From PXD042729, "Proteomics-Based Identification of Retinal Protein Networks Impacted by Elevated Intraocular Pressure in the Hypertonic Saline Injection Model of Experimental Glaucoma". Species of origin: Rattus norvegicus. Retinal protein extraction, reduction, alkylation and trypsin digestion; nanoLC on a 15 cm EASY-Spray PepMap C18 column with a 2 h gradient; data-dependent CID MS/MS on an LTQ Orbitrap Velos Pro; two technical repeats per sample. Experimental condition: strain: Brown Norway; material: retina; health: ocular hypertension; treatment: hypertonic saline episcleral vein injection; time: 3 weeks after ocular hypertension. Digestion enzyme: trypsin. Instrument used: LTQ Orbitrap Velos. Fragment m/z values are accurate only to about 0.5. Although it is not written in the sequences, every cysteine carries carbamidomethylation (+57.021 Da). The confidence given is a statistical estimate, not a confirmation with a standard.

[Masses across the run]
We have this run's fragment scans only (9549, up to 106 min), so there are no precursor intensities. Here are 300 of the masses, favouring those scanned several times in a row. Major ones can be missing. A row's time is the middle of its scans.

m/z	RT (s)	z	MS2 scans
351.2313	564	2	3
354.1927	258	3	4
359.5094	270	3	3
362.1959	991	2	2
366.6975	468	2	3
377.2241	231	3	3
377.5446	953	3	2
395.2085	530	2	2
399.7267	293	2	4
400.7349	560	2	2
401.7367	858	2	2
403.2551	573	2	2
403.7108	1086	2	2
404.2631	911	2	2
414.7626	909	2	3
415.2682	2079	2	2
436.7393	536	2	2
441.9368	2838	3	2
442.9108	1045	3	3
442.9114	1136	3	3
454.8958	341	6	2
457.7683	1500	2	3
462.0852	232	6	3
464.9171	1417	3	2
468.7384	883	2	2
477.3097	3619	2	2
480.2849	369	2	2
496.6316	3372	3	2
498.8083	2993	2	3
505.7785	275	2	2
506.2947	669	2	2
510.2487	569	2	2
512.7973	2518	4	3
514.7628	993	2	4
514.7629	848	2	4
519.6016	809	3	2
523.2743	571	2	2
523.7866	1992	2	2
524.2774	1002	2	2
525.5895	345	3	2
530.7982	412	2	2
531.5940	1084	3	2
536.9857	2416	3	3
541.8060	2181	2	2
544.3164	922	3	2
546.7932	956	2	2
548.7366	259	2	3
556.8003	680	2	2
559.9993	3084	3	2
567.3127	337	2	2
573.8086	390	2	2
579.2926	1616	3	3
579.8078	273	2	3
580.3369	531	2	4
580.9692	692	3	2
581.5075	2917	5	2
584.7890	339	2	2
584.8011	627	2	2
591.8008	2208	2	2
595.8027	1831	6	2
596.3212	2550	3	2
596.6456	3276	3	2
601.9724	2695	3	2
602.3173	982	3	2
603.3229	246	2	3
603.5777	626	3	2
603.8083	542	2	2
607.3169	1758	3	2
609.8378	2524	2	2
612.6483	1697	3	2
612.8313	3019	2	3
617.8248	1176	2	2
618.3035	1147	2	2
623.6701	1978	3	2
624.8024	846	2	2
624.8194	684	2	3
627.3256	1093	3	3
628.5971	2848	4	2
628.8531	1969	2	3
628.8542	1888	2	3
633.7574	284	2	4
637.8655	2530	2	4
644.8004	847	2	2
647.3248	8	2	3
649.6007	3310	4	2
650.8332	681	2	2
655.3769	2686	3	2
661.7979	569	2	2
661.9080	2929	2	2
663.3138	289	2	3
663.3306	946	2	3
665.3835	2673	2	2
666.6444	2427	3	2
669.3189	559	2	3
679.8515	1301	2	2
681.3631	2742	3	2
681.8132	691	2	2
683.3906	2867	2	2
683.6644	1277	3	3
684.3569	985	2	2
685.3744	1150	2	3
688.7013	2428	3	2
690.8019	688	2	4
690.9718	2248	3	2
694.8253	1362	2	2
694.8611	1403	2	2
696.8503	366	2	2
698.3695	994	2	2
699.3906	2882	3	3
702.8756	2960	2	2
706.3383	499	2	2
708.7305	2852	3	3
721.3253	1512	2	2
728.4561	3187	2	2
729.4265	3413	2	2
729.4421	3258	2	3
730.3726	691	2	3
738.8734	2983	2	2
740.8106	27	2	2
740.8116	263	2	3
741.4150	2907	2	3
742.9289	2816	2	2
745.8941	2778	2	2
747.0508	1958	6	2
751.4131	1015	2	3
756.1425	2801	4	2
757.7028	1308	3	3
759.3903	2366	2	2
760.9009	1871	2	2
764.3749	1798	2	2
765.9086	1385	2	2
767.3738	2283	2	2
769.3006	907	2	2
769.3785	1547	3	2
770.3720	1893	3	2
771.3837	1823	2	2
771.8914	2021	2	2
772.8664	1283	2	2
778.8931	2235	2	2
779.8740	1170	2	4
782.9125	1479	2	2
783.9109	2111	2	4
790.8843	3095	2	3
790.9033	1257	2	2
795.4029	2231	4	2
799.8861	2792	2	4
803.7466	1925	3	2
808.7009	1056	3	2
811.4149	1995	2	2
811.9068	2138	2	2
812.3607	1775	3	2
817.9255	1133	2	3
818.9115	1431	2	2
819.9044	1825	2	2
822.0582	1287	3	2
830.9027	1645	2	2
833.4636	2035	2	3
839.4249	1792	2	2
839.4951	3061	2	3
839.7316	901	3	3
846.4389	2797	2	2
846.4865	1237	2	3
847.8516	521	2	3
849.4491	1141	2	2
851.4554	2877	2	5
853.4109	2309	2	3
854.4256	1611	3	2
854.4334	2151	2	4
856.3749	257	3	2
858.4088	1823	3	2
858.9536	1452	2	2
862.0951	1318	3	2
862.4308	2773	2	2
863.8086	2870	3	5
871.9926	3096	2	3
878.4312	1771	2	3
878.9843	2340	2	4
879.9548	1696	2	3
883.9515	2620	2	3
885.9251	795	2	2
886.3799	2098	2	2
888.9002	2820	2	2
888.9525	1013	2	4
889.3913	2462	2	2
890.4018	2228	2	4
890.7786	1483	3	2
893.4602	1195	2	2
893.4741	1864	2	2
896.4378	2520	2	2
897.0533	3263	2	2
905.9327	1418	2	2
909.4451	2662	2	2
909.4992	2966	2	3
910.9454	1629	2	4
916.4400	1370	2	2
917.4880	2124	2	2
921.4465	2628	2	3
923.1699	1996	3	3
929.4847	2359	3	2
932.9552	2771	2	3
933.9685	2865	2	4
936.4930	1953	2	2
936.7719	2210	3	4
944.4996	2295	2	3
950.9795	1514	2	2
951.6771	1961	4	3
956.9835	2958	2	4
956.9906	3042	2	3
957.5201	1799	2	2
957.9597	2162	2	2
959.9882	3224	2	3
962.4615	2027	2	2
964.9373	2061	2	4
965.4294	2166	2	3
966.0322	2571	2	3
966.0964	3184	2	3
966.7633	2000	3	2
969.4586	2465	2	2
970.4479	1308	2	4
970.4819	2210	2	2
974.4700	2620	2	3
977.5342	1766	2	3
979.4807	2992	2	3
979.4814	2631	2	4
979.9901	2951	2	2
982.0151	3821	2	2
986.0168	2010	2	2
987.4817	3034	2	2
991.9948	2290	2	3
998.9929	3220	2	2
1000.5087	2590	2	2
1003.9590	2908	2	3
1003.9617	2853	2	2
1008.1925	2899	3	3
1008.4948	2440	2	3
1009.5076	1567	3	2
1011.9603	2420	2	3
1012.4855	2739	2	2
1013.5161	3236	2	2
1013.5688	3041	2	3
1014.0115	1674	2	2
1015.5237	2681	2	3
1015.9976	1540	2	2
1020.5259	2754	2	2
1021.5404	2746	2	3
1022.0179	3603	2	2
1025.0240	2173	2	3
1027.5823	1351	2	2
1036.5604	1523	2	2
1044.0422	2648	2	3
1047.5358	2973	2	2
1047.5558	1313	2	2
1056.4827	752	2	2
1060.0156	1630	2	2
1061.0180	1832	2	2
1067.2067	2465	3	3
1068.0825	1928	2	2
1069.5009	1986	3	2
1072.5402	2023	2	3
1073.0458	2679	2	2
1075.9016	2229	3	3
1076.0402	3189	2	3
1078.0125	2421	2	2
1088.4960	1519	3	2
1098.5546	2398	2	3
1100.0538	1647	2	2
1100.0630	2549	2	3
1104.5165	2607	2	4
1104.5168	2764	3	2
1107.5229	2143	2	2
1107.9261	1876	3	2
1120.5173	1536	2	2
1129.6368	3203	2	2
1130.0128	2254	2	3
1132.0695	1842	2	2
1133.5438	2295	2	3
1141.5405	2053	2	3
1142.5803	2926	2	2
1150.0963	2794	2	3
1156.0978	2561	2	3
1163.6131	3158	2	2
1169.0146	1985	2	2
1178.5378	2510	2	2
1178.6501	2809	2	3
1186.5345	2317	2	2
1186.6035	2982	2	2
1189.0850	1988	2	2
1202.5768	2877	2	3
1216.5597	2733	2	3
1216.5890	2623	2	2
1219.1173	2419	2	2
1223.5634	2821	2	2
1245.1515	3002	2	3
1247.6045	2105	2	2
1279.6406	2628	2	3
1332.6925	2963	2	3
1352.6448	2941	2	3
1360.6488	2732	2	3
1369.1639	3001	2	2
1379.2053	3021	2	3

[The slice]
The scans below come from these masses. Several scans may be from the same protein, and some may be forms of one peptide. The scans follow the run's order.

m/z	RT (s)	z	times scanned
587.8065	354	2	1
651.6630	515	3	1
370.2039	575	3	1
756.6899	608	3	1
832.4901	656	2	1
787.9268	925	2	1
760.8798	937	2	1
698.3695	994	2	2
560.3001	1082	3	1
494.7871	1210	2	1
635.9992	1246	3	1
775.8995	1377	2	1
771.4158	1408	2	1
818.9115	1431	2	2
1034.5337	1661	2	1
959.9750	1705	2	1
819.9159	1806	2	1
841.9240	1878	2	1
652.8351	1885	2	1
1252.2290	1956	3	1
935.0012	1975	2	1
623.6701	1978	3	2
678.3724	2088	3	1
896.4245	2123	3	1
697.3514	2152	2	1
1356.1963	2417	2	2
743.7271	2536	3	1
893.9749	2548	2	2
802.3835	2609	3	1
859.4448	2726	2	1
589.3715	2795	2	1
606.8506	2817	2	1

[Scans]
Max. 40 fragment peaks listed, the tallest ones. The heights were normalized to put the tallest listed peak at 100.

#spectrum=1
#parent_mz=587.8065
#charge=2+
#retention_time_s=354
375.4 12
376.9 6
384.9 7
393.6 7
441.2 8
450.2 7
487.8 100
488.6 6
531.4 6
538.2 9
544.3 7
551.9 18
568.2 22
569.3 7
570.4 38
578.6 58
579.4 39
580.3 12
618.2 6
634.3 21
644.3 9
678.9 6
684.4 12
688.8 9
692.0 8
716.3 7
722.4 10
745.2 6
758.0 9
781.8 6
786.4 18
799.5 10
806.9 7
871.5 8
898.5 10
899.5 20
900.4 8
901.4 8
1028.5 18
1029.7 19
Proposed peptide: AESRAEAALEK (0.99)
Fragment ions: [(531.4, "y_5"), (487.8, "y_9^2"), (644.3, "b_6"), (786.4, "b_8"), (899.5, "b_9"), (1028.5, "b_10"), (871.5, "a_9"), (578.6, "precursor-18^2"), (900.4, "b_9+i")]

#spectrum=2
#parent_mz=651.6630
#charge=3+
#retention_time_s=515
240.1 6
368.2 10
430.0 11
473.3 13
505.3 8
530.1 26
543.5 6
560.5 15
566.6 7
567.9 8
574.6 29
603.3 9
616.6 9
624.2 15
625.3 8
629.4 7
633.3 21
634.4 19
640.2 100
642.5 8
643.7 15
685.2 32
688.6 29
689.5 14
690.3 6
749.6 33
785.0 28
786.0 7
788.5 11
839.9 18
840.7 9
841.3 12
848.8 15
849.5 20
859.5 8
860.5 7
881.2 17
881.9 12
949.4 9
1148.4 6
Proposed peptide: QQQAEHATSLAVEKQER (0.99)
Fragment ions: [(560.5, "y_4"), (788.5, "y_6"), (859.5, "y_7"), (616.6, "y_11^2"), (685.2, "y_12^2"), (749.6, "y_13^2"), (785.0, "y_14^2"), (566.6, "y_15^3"), (543.5, "y_4-17"), (240.1, "b_2-17"), (368.2, "b_3-17"), (574.6, "b_11-18^2"), (624.2, "b_12-18^2"), (688.6, "b_13-18^2"), (881.2, "b_16-18^2")]

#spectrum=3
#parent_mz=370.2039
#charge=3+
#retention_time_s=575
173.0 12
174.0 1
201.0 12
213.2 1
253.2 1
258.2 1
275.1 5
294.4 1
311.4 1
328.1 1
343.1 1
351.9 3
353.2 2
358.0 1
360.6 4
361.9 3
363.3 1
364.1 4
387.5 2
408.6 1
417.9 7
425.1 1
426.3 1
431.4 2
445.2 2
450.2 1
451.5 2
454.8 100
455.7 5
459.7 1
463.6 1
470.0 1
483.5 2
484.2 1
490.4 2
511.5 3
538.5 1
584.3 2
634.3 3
Proposed peptide: SLGLYGKDQK (0.95)
Fragment ions: [(275.1, "y_2"), (454.8, "y_8^2"), (511.5, "y_9^2"), (201.0, "b_2"), (353.2, "b_4-18"), (173.0, "a_2")]

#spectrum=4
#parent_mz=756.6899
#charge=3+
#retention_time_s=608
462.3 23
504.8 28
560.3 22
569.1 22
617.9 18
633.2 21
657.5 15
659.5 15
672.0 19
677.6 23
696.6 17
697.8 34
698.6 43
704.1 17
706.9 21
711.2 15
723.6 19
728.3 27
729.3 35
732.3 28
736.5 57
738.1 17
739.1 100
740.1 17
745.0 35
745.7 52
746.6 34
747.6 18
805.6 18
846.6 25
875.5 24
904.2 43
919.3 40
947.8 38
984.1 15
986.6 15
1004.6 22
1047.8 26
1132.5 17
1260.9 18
Proposed peptide: RQHTQLEDQQEDTVQEGAR (0.90)
Fragment ions: [(560.3, "y_5"), (659.5, "y_6"), (875.5, "y_8"), (1004.6, "y_9"), (1132.5, "y_10"), (504.8, "b_8^2"), (569.1, "b_9^2"), (633.2, "b_10^2"), (697.8, "b_11^2"), (805.6, "b_13^2"), (919.3, "b_15^2"), (1047.8, "b_18^2 or y_18-18^2")]

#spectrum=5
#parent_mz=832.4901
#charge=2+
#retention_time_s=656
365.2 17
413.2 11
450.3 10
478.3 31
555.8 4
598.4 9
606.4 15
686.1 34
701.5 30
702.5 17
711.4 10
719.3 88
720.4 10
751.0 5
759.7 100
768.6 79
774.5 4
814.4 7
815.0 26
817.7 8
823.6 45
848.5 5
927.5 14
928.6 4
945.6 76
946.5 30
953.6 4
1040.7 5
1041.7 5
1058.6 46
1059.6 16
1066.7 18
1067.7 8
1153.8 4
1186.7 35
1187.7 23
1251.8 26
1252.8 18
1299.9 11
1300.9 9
Proposed peptide: AGVHIKLPHLGKHEK (0.99)
Fragment ions: [(413.2, "y_3"), (598.4, "y_5"), (711.4, "y_6"), (848.5, "y_7"), (945.6, "y_8"), (1058.6, "y_9"), (1186.7, "y_10"), (1299.9, "y_11"), (719.3, "y_12^2"), (768.6, "y_13^2"), (365.2, "b_4"), (478.3, "b_5"), (606.4, "b_6"), (953.6, "b_9"), (1066.7, "b_10"), (1251.8, "b_12"), (927.5, "y_8-18"), (1040.7, "y_9-18"), (701.5, "b_7-18"), (450.3, "a_5"), (759.7, "b_14^2 or y_13-18^2"), (823.6, "precursor-18^2"), (702.5, "b_7-18+i"), (928.6, "y_8-18+i"), (946.5, "y_8+i"), (1059.6, "y_9+i"), (1067.7, "b_10+i"), (1187.7, "y_10+i"), (1252.8, "b_12+i"), (1300.9, "y_11+i")]

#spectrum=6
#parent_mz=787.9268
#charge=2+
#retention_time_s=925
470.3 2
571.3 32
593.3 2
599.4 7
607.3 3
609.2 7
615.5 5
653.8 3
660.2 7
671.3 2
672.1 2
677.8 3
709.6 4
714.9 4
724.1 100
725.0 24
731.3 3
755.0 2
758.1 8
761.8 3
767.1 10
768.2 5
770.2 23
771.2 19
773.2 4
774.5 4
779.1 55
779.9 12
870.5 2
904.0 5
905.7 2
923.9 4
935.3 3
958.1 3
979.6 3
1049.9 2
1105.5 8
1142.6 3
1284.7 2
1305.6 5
Proposed peptide: LRAEEASLRDSLSK (0.99)
Fragment ions: [(1105.5, "y_10"), (1305.6, "y_12"), (470.3, "b_4"), (599.4, "b_5"), (870.5, "b_8"), (571.3, "b_10^2 or a_5"), (779.1, "precursor-18^2")]

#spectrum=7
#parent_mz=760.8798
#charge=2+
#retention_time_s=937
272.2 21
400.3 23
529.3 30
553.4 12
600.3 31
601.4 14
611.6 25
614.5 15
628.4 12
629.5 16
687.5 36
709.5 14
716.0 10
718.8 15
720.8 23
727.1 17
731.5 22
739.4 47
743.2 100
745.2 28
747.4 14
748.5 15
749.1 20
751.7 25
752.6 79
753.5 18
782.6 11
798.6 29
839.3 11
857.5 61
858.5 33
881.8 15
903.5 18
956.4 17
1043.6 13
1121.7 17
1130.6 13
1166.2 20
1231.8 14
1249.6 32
Proposed peptide: TSTTSSVVASAEQPR (0.99)
Fragment ions: [(400.3, "y_3"), (529.3, "y_4"), (600.3, "y_5"), (687.5, "y_6"), (857.5, "y_8"), (1043.6, "y_10"), (1130.6, "y_11"), (1121.7, "b_12"), (1249.6, "b_13"), (903.5, "b_10-18"), (272.2, "y_2 or b_3-18"), (751.7, "precursor-18^2"), (601.4, "y_5+i"), (858.5, "y_8+i")]

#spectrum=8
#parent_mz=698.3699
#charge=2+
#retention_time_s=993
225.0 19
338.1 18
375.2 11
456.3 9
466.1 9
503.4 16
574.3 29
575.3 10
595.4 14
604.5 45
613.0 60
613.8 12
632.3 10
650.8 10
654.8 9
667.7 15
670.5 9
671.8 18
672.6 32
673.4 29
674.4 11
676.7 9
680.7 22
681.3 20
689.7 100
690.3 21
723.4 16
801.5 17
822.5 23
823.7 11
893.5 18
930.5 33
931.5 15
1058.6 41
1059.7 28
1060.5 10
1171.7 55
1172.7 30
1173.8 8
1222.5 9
Proposed peptide: SHLQEQVAQLSR (0.99)
Fragment ions: [(375.2, "y_3"), (503.4, "y_4"), (574.3, "y_5"), (673.4, "y_6"), (801.5, "y_7"), (930.5, "y_8"), (1058.6, "y_9"), (1171.7, "y_10"), (225.0, "b_2"), (338.1, "b_3"), (595.4, "b_5"), (723.4, "b_6"), (822.5, "b_7"), (893.5, "b_8"), (466.1, "y_8^2 or b_4"), (689.7, "precursor-18^2"), (575.3, "y_5+i"), (674.4, "y_6+i"), (931.5, "y_8+i"), (1059.7, "y_9+i"), (1172.7, "y_10+i")]

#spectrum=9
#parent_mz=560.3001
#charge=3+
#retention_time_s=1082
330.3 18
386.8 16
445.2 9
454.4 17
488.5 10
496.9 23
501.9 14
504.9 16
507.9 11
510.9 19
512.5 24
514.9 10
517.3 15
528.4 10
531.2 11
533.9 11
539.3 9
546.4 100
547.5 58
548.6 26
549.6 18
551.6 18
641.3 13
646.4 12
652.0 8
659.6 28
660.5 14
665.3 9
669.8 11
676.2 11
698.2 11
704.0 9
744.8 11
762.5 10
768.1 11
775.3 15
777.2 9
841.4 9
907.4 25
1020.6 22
Proposed peptide: GRYEASQDLLGSVRK (0.90)
Fragment ions: [(546.4, "y_5"), (659.6, "y_6"), (330.3, "y_6^2"), (386.8, "y_7^2"), (652.0, "y_12^2"), (907.4, "b_8"), (454.4, "b_8^2"), (1020.6, "b_9"), (510.9, "b_9^2"), (528.4, "y_5-18"), (646.4, "b_6-18"), (501.9, "b_9-18^2"), (660.5, "y_6+i")]

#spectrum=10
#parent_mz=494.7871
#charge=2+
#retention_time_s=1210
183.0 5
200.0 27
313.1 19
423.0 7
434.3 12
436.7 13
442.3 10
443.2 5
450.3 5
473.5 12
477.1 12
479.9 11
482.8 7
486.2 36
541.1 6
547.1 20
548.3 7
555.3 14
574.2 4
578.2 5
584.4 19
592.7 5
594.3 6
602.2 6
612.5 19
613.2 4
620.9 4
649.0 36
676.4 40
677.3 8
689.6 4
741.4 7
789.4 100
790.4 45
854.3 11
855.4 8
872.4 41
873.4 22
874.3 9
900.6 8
Proposed peptide: AQLELSVTK (0.99)
Fragment ions: [(434.3, "y_4"), (676.4, "y_6"), (789.4, "y_7"), (200.0, "b_2"), (313.1, "b_3"), (442.3, "b_4"), (555.3, "b_5"), (741.4, "b_7"), (900.6, "y_8-17"), (450.3, "y_8-18^2"), (183.0, "b_2-17"), (486.2, "precursor-18^2"), (677.3, "y_6+i"), (790.4, "y_7+i")]

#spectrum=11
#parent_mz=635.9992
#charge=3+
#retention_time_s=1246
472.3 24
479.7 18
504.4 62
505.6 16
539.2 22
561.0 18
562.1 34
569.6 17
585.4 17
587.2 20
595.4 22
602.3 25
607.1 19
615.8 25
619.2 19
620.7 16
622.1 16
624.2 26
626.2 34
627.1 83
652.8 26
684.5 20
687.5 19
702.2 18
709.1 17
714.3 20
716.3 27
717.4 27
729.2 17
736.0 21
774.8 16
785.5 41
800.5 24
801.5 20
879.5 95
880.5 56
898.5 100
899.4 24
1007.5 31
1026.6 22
Proposed peptide: AERDELAIKYNAINER picked at isotope +1 (0.99)
Fragment ions: [(602.3, "y_5"), (716.3, "y_6"), (879.5, "y_7"), (1007.5, "y_8"), (504.4, "y_8^2"), (561.0, "y_9^2"), (472.3, "b_4"), (714.3, "b_6"), (785.5, "b_7"), (898.5, "b_8"), (1026.6, "b_9"), (595.4, "b_10^2"), (652.8, "y_11^2 or b_11^2"), (880.5, "y_7+i"), (899.4, "b_8+i")]

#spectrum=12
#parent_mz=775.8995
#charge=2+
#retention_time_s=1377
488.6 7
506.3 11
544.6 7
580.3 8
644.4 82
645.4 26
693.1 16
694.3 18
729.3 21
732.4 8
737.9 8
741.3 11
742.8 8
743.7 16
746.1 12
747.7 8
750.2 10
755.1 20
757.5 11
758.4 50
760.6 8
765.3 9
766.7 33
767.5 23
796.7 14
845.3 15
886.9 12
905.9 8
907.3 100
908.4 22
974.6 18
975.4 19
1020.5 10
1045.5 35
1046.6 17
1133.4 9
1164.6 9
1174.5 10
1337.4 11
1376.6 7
Proposed peptide: GRYEASQDLLGSVR (0.99)
Fragment ions: [(644.4, "y_6"), (974.6, "y_9"), (1045.5, "y_10"), (1174.5, "y_11"), (1337.4, "y_12"), (747.7, "y_13^2"), (506.3, "b_4"), (907.3, "b_8"), (1020.5, "b_9"), (1133.4, "b_10"), (1376.6, "b_13"), (766.7, "precursor-18^2"), (645.4, "y_6+i"), (908.4, "b_8+i"), (1046.6, "y_10+i")]

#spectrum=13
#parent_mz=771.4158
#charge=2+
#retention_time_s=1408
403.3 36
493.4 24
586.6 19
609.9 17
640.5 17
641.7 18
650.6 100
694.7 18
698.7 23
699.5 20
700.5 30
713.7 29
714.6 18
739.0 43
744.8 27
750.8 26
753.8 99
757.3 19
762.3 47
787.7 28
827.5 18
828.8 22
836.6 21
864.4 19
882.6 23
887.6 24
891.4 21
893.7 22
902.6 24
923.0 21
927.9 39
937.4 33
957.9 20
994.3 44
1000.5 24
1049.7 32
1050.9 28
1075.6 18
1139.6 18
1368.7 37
Proposed peptide: LEQLRLEQEVER (0.99)
Fragment ions: [(403.3, "y_3"), (902.6, "y_7"), (586.6, "y_9^2"), (650.6, "y_10^2"), (640.5, "b_5"), (753.8, "b_6"), (882.6, "b_7"), (1139.6, "b_9"), (641.7, "y_10-18^2"), (762.3, "precursor-18^2")]

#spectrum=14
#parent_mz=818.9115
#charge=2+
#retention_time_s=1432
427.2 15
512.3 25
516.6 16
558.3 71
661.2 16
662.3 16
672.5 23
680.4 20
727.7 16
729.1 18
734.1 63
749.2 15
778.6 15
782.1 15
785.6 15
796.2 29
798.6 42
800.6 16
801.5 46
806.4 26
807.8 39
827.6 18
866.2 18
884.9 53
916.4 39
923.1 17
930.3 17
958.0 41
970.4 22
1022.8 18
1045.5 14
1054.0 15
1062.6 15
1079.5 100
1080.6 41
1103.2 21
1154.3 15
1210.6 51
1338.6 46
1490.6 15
Proposed peptide: GIKQMYMNLPQGEK (0.99)
Fragment ions: [(785.6, "y_7"), (916.4, "y_8"), (1079.5, "y_9"), (1210.6, "y_10"), (1338.6, "y_11"), (734.1, "y_12^2"), (427.2, "b_4"), (1490.6, "b_13"), (558.3, "y_5 or b_5"), (1080.6, "y_9+i")]

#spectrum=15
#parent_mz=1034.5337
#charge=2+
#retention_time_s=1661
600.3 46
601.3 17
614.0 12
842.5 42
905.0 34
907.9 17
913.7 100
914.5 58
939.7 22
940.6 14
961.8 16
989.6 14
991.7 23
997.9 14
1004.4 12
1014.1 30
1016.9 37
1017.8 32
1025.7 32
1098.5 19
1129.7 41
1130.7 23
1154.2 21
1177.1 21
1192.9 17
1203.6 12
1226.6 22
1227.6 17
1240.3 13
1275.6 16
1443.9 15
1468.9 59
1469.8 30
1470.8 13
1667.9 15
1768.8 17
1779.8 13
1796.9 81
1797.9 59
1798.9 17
Proposed peptide: LEQAVRLETGELEAQEPR (0.90)
Fragment ions: [(600.3, "y_5"), (842.5, "y_7"), (1129.7, "y_10"), (913.7, "y_16^2"), (939.7, "b_8"), (1226.6, "b_11"), (614.0, "b_11^2"), (1468.9, "b_13"), (1667.9, "b_15"), (1796.9, "b_16"), (1779.8, "b_16-17"), (1025.7, "precursor-18^2"), (601.3, "y_5+i"), (940.6, "b_8+i"), (1130.7, "y_10+i"), (1227.6, "b_11+i"), (1469.8, "b_13+i"), (1797.9, "b_16+i")]

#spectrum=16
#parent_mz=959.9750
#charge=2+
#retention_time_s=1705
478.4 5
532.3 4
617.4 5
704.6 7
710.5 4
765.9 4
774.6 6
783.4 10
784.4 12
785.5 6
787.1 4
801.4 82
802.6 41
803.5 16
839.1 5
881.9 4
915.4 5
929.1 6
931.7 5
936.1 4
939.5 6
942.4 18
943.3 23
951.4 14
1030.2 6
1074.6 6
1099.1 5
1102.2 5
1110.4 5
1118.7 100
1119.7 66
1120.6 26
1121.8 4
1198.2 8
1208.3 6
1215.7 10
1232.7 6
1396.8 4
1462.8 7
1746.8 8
Proposed peptide: RPSANCDPYAVTEAIVR (0.90)
Fragment ions: [(1118.7, "y_10"), (617.4, "y_11^2"), (881.9, "y_16^2"), (801.4, "b_7"), (1215.7, "y_11-18"), (783.4, "b_7-18"), (784.4, "b_7-17"), (785.5, "b_7-17+i"), (802.6, "b_7+i"), (1119.7, "y_10+i")]

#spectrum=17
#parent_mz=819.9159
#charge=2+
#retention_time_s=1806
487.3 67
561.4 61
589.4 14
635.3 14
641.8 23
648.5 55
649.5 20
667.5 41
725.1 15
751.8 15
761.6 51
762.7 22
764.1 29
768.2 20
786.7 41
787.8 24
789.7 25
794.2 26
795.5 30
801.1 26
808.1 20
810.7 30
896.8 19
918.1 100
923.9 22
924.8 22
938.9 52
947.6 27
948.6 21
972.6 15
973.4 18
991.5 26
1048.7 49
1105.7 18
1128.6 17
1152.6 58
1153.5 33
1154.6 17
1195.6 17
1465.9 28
Proposed peptide: (-17.03)-QLNGRDQELDQALR (0.90)
Fragment ions: [(972.6, "y_8"), (667.5, "b_6"), (795.5, "b_7"), (1152.6, "b_10"), (487.3, "y_4 or y_8^2"), (810.7, "precursor-18^2"), (1153.5, "b_10+i")]

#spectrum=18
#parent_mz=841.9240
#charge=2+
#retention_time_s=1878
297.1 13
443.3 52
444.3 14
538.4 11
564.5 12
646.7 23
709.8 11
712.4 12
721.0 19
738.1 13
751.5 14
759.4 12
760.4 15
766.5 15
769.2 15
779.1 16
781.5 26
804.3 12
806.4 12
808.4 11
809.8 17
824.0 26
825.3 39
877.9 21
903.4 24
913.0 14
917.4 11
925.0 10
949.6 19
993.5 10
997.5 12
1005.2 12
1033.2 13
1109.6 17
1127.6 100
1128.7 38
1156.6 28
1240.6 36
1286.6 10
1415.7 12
Proposed peptide: LEQGQPIDDLMPAQK (0.90)
Fragment ions: [(443.3, "y_4"), (917.4, "y_8"), (1127.6, "y_10"), (564.5, "y_10^2"), (721.0, "y_13^2"), (766.5, "b_7"), (1109.6, "b_10"), (1240.6, "b_11"), (538.4, "b_5-18"), (444.3, "y_4+i"), (1128.7, "y_10+i")]

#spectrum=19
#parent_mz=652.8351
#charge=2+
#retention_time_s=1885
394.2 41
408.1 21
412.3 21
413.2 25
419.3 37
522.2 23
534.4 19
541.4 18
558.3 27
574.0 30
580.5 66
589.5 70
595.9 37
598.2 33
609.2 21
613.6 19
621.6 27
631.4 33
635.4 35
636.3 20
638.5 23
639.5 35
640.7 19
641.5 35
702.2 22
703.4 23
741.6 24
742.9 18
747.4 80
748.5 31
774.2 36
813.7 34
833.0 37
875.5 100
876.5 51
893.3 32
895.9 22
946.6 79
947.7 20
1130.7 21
Proposed peptide: SASLAQVNDMLR (0.99)
Fragment ions: [(419.3, "y_3"), (534.4, "y_4"), (747.4, "y_6"), (875.5, "y_7"), (946.6, "y_8"), (574.0, "y_10^2"), (558.3, "b_6"), (1130.7, "b_11"), (412.3, "b_5-18"), (413.2, "b_5-17"), (748.5, "y_6+i"), (876.5, "y_7+i"), (947.7, "y_8+i")]

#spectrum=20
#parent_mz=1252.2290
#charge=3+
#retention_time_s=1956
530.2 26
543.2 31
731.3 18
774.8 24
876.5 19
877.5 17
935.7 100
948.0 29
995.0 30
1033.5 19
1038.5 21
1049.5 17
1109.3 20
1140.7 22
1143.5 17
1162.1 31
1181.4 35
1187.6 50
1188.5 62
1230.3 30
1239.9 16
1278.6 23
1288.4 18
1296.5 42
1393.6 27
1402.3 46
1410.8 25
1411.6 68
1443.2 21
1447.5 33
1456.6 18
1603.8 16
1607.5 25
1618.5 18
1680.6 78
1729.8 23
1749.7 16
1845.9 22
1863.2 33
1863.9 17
Proposed peptide: HGGYQPSDEHKTDLNPDN(+0.98)LQGGDDLDPNYVLSSR (0.30); HGGYQPSDEHKTDLNPDNLQ(+0.98)GGDDLDPNYVLSSR (0.20)
Fragment ions for the leading candidate: [(935.7, "y_8"), (1278.6, "y_11"), (1393.6, "y_12"), (1863.9, "y_17"), (1038.5, "y_19^2"), (1187.6, "y_32^3"), (543.2, "b_5"), (1181.4, "b_22^2"), (1296.5, "b_24^2"), (1410.8, "b_26^2"), (1845.9, "y_17-18"), (995.0, "b_18-18^2"), (1033.5, "y_9-17 or y_28-18^3")]

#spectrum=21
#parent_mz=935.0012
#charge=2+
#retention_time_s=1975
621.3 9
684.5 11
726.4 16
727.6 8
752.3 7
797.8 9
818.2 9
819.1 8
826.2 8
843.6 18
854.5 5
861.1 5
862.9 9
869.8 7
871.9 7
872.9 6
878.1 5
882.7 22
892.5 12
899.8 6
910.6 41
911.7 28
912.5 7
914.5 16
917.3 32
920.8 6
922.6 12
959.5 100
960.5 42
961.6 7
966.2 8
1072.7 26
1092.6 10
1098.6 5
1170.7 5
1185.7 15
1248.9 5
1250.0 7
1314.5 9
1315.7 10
Proposed peptide: IAKELEIIPLQRDDES (0.99)
Fragment ions: [(621.3, "y_5"), (959.5, "y_8"), (1072.7, "y_9"), (1185.7, "y_10"), (684.5, "b_6"), (910.6, "b_8"), (1248.9, "b_11"), (818.2, "b_14^2"), (882.7, "b_15^2"), (892.5, "b_8-18"), (911.7, "b_8+i"), (960.5, "y_8+i")]

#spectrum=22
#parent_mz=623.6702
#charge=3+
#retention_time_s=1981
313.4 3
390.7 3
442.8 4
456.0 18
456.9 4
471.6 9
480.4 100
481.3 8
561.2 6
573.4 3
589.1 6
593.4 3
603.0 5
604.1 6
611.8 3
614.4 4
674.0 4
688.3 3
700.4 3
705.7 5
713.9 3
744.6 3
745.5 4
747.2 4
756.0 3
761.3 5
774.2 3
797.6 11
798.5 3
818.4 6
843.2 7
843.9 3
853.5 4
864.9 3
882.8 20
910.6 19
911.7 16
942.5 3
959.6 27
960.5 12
Same neutral mass as scan 21, in a different charge state and at about the same time. Shared peaks include that scan's b_8, b_15^2 and y_8.
Proposed peptide: IAKELEIIPLQRDDES (0.99)
Fragment ions: [(959.6, "y_8"), (480.4, "y_8^2"), (593.4, "y_10^2"), (843.2, "y_14^2"), (313.4, "b_3"), (797.6, "b_7"), (910.6, "b_8"), (456.0, "b_8^2"), (561.2, "b_10^2"), (882.8, "b_15^2"), (471.6, "y_8-18^2"), (798.5, "b_7+i"), (960.5, "y_8+i")]

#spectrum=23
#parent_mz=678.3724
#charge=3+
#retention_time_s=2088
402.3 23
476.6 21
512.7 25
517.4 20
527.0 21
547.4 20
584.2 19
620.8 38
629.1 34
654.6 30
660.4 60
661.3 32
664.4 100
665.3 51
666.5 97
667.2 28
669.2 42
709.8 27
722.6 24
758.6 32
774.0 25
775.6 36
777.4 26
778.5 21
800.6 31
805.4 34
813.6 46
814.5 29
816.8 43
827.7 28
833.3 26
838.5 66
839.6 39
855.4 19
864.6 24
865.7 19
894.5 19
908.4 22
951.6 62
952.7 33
Proposed peptide: LRLEKEALESSLFDVQR (0.99)
Fragment ions: [(402.3, "y_3"), (517.4, "y_4"), (664.4, "y_5"), (777.4, "y_6"), (864.6, "y_7"), (951.6, "y_8"), (476.6, "y_8^2"), (629.1, "b_11^2"), (816.8, "b_14^2"), (665.3, "y_5+i"), (952.7, "y_8+i")]

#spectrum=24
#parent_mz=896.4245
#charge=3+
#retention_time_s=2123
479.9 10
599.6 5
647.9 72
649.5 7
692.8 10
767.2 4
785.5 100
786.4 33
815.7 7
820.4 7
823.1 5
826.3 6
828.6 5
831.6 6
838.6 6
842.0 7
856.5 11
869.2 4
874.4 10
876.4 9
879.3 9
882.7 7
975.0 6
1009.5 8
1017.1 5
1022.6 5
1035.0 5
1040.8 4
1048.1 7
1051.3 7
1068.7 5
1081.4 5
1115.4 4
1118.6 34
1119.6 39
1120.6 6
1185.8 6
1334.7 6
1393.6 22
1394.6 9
Proposed peptide: GYFEDRRPSAN(+0.98)CDPYAVTEAIVR (0.60)
Fragment ions: [(1118.6, "y_10"), (1393.6, "y_12"), (882.7, "y_16^2"), (692.8, "y_18^3"), (647.9, "b_11^2"), (785.5, "b_13^2"), (1051.3, "b_18^2"), (1115.4, "b_19^2"), (479.9, "b_12-18^3 or b_12-17^3"), (1394.6, "y_12+i")]

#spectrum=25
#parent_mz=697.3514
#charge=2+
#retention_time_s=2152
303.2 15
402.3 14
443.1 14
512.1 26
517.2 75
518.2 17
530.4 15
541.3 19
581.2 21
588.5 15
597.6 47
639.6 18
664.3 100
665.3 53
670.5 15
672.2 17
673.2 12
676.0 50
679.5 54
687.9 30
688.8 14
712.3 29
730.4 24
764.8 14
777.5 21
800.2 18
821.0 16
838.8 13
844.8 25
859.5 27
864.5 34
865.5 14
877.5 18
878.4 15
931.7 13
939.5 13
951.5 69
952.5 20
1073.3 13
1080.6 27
Relative to scan 23, the neutral mass is about 639.41 Da lighter. Shared peaks include that scan's y_3, y_4, y_5, y_6, y_7 and y_8.
Proposed peptide: EALESSLFDVQR (0.99)
Fragment ions: [(303.2, "y_2"), (402.3, "y_3"), (517.2, "y_4"), (664.3, "y_5"), (777.5, "y_6"), (864.5, "y_7"), (951.5, "y_8"), (1080.6, "y_9"), (597.6, "y_10^2"), (443.1, "b_4"), (530.4, "b_5"), (730.4, "b_7"), (877.5, "b_8"), (712.3, "b_7-18"), (859.5, "b_8-18"), (518.2, "y_4+i"), (665.3, "y_5+i"), (865.5, "y_7+i"), (952.5, "y_8+i")]

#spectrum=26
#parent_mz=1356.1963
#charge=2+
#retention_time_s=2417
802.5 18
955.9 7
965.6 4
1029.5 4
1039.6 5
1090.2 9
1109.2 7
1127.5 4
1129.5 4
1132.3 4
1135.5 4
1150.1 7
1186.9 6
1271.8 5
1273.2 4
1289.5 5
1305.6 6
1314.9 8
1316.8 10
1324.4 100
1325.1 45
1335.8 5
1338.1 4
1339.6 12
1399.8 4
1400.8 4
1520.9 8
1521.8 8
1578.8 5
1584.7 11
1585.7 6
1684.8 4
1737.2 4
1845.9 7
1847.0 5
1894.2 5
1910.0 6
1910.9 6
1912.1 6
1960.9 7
Proposed peptide: LLIEM(+15.99)EQRLEQGQPIDDLMPAQK (0.90)
Fragment ions: [(802.5, "y_7"), (1127.5, "y_10"), (1029.5, "b_8"), (1271.8, "b_10"), (1399.8, "b_11"), (1584.7, "b_13"), (1910.0, "b_16"), (1400.8, "b_11+i"), (1585.7, "b_13+i"), (1910.9, "b_16+i")]

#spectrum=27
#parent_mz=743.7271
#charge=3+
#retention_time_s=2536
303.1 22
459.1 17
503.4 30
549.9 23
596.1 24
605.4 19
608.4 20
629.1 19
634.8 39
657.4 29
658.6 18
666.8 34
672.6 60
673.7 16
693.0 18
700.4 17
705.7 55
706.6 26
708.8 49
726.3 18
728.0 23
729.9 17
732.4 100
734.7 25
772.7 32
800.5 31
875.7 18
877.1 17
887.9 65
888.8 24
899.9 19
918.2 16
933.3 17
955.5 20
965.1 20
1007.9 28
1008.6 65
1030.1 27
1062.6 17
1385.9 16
Proposed peptide: DVLQTEKAEVAEALTKAEAGR (0.99)
Fragment ions: [(303.1, "y_3"), (503.4, "y_5"), (732.4, "y_7"), (459.1, "y_9^2"), (608.4, "y_12^2"), (708.8, "y_14^2"), (772.7, "y_15^2"), (887.9, "y_17^2"), (634.8, "y_18^3"), (1007.9, "y_19^2"), (705.7, "y_20^3"), (657.4, "b_12^2"), (693.0, "b_13^2"), (899.9, "b_17^2"), (666.8, "b_19^3"), (549.9, "y_11-18^2"), (672.6, "y_19^3 or y_13^2"), (955.5, "b_18-17^2 or b_18-18^2")]

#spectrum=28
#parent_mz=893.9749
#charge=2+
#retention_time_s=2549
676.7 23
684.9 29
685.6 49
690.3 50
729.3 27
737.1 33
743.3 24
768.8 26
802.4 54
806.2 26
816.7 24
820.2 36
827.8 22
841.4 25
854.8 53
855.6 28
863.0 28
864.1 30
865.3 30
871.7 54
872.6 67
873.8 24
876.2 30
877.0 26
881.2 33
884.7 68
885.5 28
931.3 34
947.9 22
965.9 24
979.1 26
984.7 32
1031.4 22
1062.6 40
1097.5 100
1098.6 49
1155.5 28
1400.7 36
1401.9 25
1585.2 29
Proposed peptide: MGTERDLLQLGGELVR (0.90)
Fragment ions: [(743.3, "y_7"), (871.7, "y_8"), (984.7, "y_9"), (1097.5, "y_10"), (684.9, "y_12^2"), (690.3, "b_6"), (1400.7, "b_13"), (884.7, "precursor-18^2"), (1098.6, "y_10+i"), (1401.9, "b_13+i")]

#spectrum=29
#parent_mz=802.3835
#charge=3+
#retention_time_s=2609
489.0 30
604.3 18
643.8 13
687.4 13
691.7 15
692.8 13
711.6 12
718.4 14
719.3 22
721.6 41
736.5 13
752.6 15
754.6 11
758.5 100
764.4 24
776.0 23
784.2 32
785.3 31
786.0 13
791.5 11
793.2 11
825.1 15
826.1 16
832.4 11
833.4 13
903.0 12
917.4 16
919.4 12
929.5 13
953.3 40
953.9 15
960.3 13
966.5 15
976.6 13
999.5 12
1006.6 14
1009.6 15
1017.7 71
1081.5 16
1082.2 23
Proposed peptide: DQKEAALVDMVNDGVEDLRCK (0.99)
Fragment ions: [(919.4, "y_7"), (976.6, "y_8"), (489.0, "y_8^2"), (718.4, "y_12^2"), (776.0, "y_13^2"), (917.4, "y_16^2"), (953.3, "y_17^2"), (1017.7, "y_18^2"), (1081.5, "y_19^2"), (721.6, "y_19^3")]

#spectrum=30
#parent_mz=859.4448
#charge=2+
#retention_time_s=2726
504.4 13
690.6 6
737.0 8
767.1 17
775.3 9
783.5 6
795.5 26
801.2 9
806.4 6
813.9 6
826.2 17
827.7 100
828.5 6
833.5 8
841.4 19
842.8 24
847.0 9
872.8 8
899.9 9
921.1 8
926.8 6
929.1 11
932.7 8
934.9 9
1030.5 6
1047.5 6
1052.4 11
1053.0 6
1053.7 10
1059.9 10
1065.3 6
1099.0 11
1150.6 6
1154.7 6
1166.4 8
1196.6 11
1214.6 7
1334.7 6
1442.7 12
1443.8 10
Proposed peptide: KM(+15.99)FESFIESVPLFK (0.99)
Fragment ions: [(504.4, "y_4"), (690.6, "y_6"), (932.7, "y_8"), (1442.7, "y_12"), (795.5, "y_13^2"), (1214.6, "b_10"), (1196.6, "b_10-18"), (1443.8, "y_12+i")]

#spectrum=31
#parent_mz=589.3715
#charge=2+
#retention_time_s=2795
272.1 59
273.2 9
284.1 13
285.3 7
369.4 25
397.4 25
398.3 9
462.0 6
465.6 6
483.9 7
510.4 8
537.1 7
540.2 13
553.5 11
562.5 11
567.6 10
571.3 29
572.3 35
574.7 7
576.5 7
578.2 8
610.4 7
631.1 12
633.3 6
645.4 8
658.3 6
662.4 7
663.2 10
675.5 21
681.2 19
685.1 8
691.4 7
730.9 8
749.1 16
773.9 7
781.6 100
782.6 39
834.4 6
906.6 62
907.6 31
Proposed peptide: unknown

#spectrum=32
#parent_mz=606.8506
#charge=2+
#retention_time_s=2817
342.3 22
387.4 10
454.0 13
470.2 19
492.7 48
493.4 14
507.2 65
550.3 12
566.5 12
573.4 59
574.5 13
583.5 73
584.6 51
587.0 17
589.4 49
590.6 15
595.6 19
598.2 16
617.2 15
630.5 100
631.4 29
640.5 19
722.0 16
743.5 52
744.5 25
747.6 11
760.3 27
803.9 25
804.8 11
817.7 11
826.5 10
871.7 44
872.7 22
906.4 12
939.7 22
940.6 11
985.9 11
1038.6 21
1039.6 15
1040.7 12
Relative to scan 28, this peptide measures about 574.25 Da lighter. Recurring here: scan 28's y_7 and y_8. Moved by the same mass: that scan's b_13 to 826.5 (b_8 here).
Proposed peptide: DLLQLGGELVR (0.99)
Fragment ions: [(387.4, "y_3"), (573.4, "y_5"), (630.5, "y_6"), (743.5, "y_7"), (871.7, "y_8"), (492.7, "y_9^2"), (342.3, "b_3"), (470.2, "b_4"), (583.5, "b_5"), (640.5, "b_6"), (826.5, "b_8"), (939.7, "b_9"), (1038.6, "b_10"), (566.5, "b_5-17"), (598.2, "precursor-18^2"), (574.5, "y_5+i"), (631.4, "y_6+i"), (744.5, "y_7+i"), (872.7, "y_8+i"), (940.6, "b_9+i"), (1039.6, "b_10+i")]

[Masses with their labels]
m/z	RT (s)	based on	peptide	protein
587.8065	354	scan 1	AESRAEAALEK	Crocc
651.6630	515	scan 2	QQQAEHATSLAVEKQER	Crocc
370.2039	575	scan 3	SLGLYGKDQK	Gstp1
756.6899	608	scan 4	RQHTQLEDQQEDTVQEGAR	Crocc
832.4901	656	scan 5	AGVHIKLPHLGKHEK	Ckb
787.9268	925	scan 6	LRAEEASLRDSLSK	Crocc
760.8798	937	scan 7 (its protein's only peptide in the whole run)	TSTTSSVVASAEQPR	Ppp1r2 (rests on one peptide)
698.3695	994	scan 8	SHLQEQVAQLSR	Crocc
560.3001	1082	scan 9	GRYEASQDLLGSVRK	Crocc
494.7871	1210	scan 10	AQLELSVTK	Crocc
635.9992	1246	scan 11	AERDELAIKYNAINER picked at isotope +1	Crocc
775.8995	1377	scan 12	GRYEASQDLLGSVR	Crocc
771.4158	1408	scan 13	LEQLRLEQEVER	Crocc
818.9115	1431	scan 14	GIKQMYMNLPQGEK	Glul
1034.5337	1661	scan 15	LEQAVRLETGELEAQEPR	Crocc
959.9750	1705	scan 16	RPSANCDPYAVTEAIVR	Glul
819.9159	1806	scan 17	(-17.03)-QLNGRDQELDQALR	Crocc
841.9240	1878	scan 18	LEQGQPIDDLMPAQK	Ckb
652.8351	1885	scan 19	SASLAQVNDMLR	Crocc
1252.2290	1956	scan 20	HGGYQPSDEHKTDLNPDN(+0.98)LQGGDDLDPNYVLSSR (only a guess)	Ckb, if the peptide is right
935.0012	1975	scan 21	IAKELEIIPLQRDDES	Impa1
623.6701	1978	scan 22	IAKELEIIPLQRDDES	Impa1
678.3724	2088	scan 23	LRLEKEALESSLFDVQR	Crocc
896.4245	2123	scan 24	GYFEDRRPSAN(+0.98)CDPYAVTEAIVR (uncertain)	Glul, if the peptide is right
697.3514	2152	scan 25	EALESSLFDVQR	Crocc
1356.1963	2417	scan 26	LLIEM(+15.99)EQRLEQGQPIDDLMPAQK	Ckb
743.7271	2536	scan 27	DVLQTEKAEVAEALTKAEAGR	Crocc
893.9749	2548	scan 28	MGTERDLLQLGGELVR	Crocc
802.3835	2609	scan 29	DQKEAALVDMVNDGVEDLRCK	Gstp1
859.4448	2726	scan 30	KM(+15.99)FESFIESVPLFK	Prkar2a
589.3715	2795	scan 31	unknown	-
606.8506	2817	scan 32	DLLQLGGELVR	Crocc

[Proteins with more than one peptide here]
- Scans 1, 2, 4, 6, 8, 9, 10, 11, 12, 13, 15, 17, 19, 23, 25, 27, 28 and 32: 18 peptides of Ciliary rootlet coiled-coil, rootletin (Crocc, A0A8I5ZM97). These scans cover residues 104-137, 231-242, 317-332, 351-361, 542-556, 640-658, 699-742, 775-803, 832-857 and 904-920 of its 1986 residues.
- Scans 3 and 29: 2 peptides of Glutathione S-transferase P (Gstp1, P04906). These scans cover residues 76-103 of its 210 residues.
- Scans 5, 18 and 26: 3 peptides of Creatine kinase B-type (Ckb, P07335). These scans cover residues 293-307 and 359-381 of its 381 residues. Scan 20 may belong here too.
- Scans 14 and 16: 2 peptides of Glutamine synthetase (Glul, P09606). These scans cover residues 12-25 and 341-357 of its 373 residues. Scan 24 may belong here too.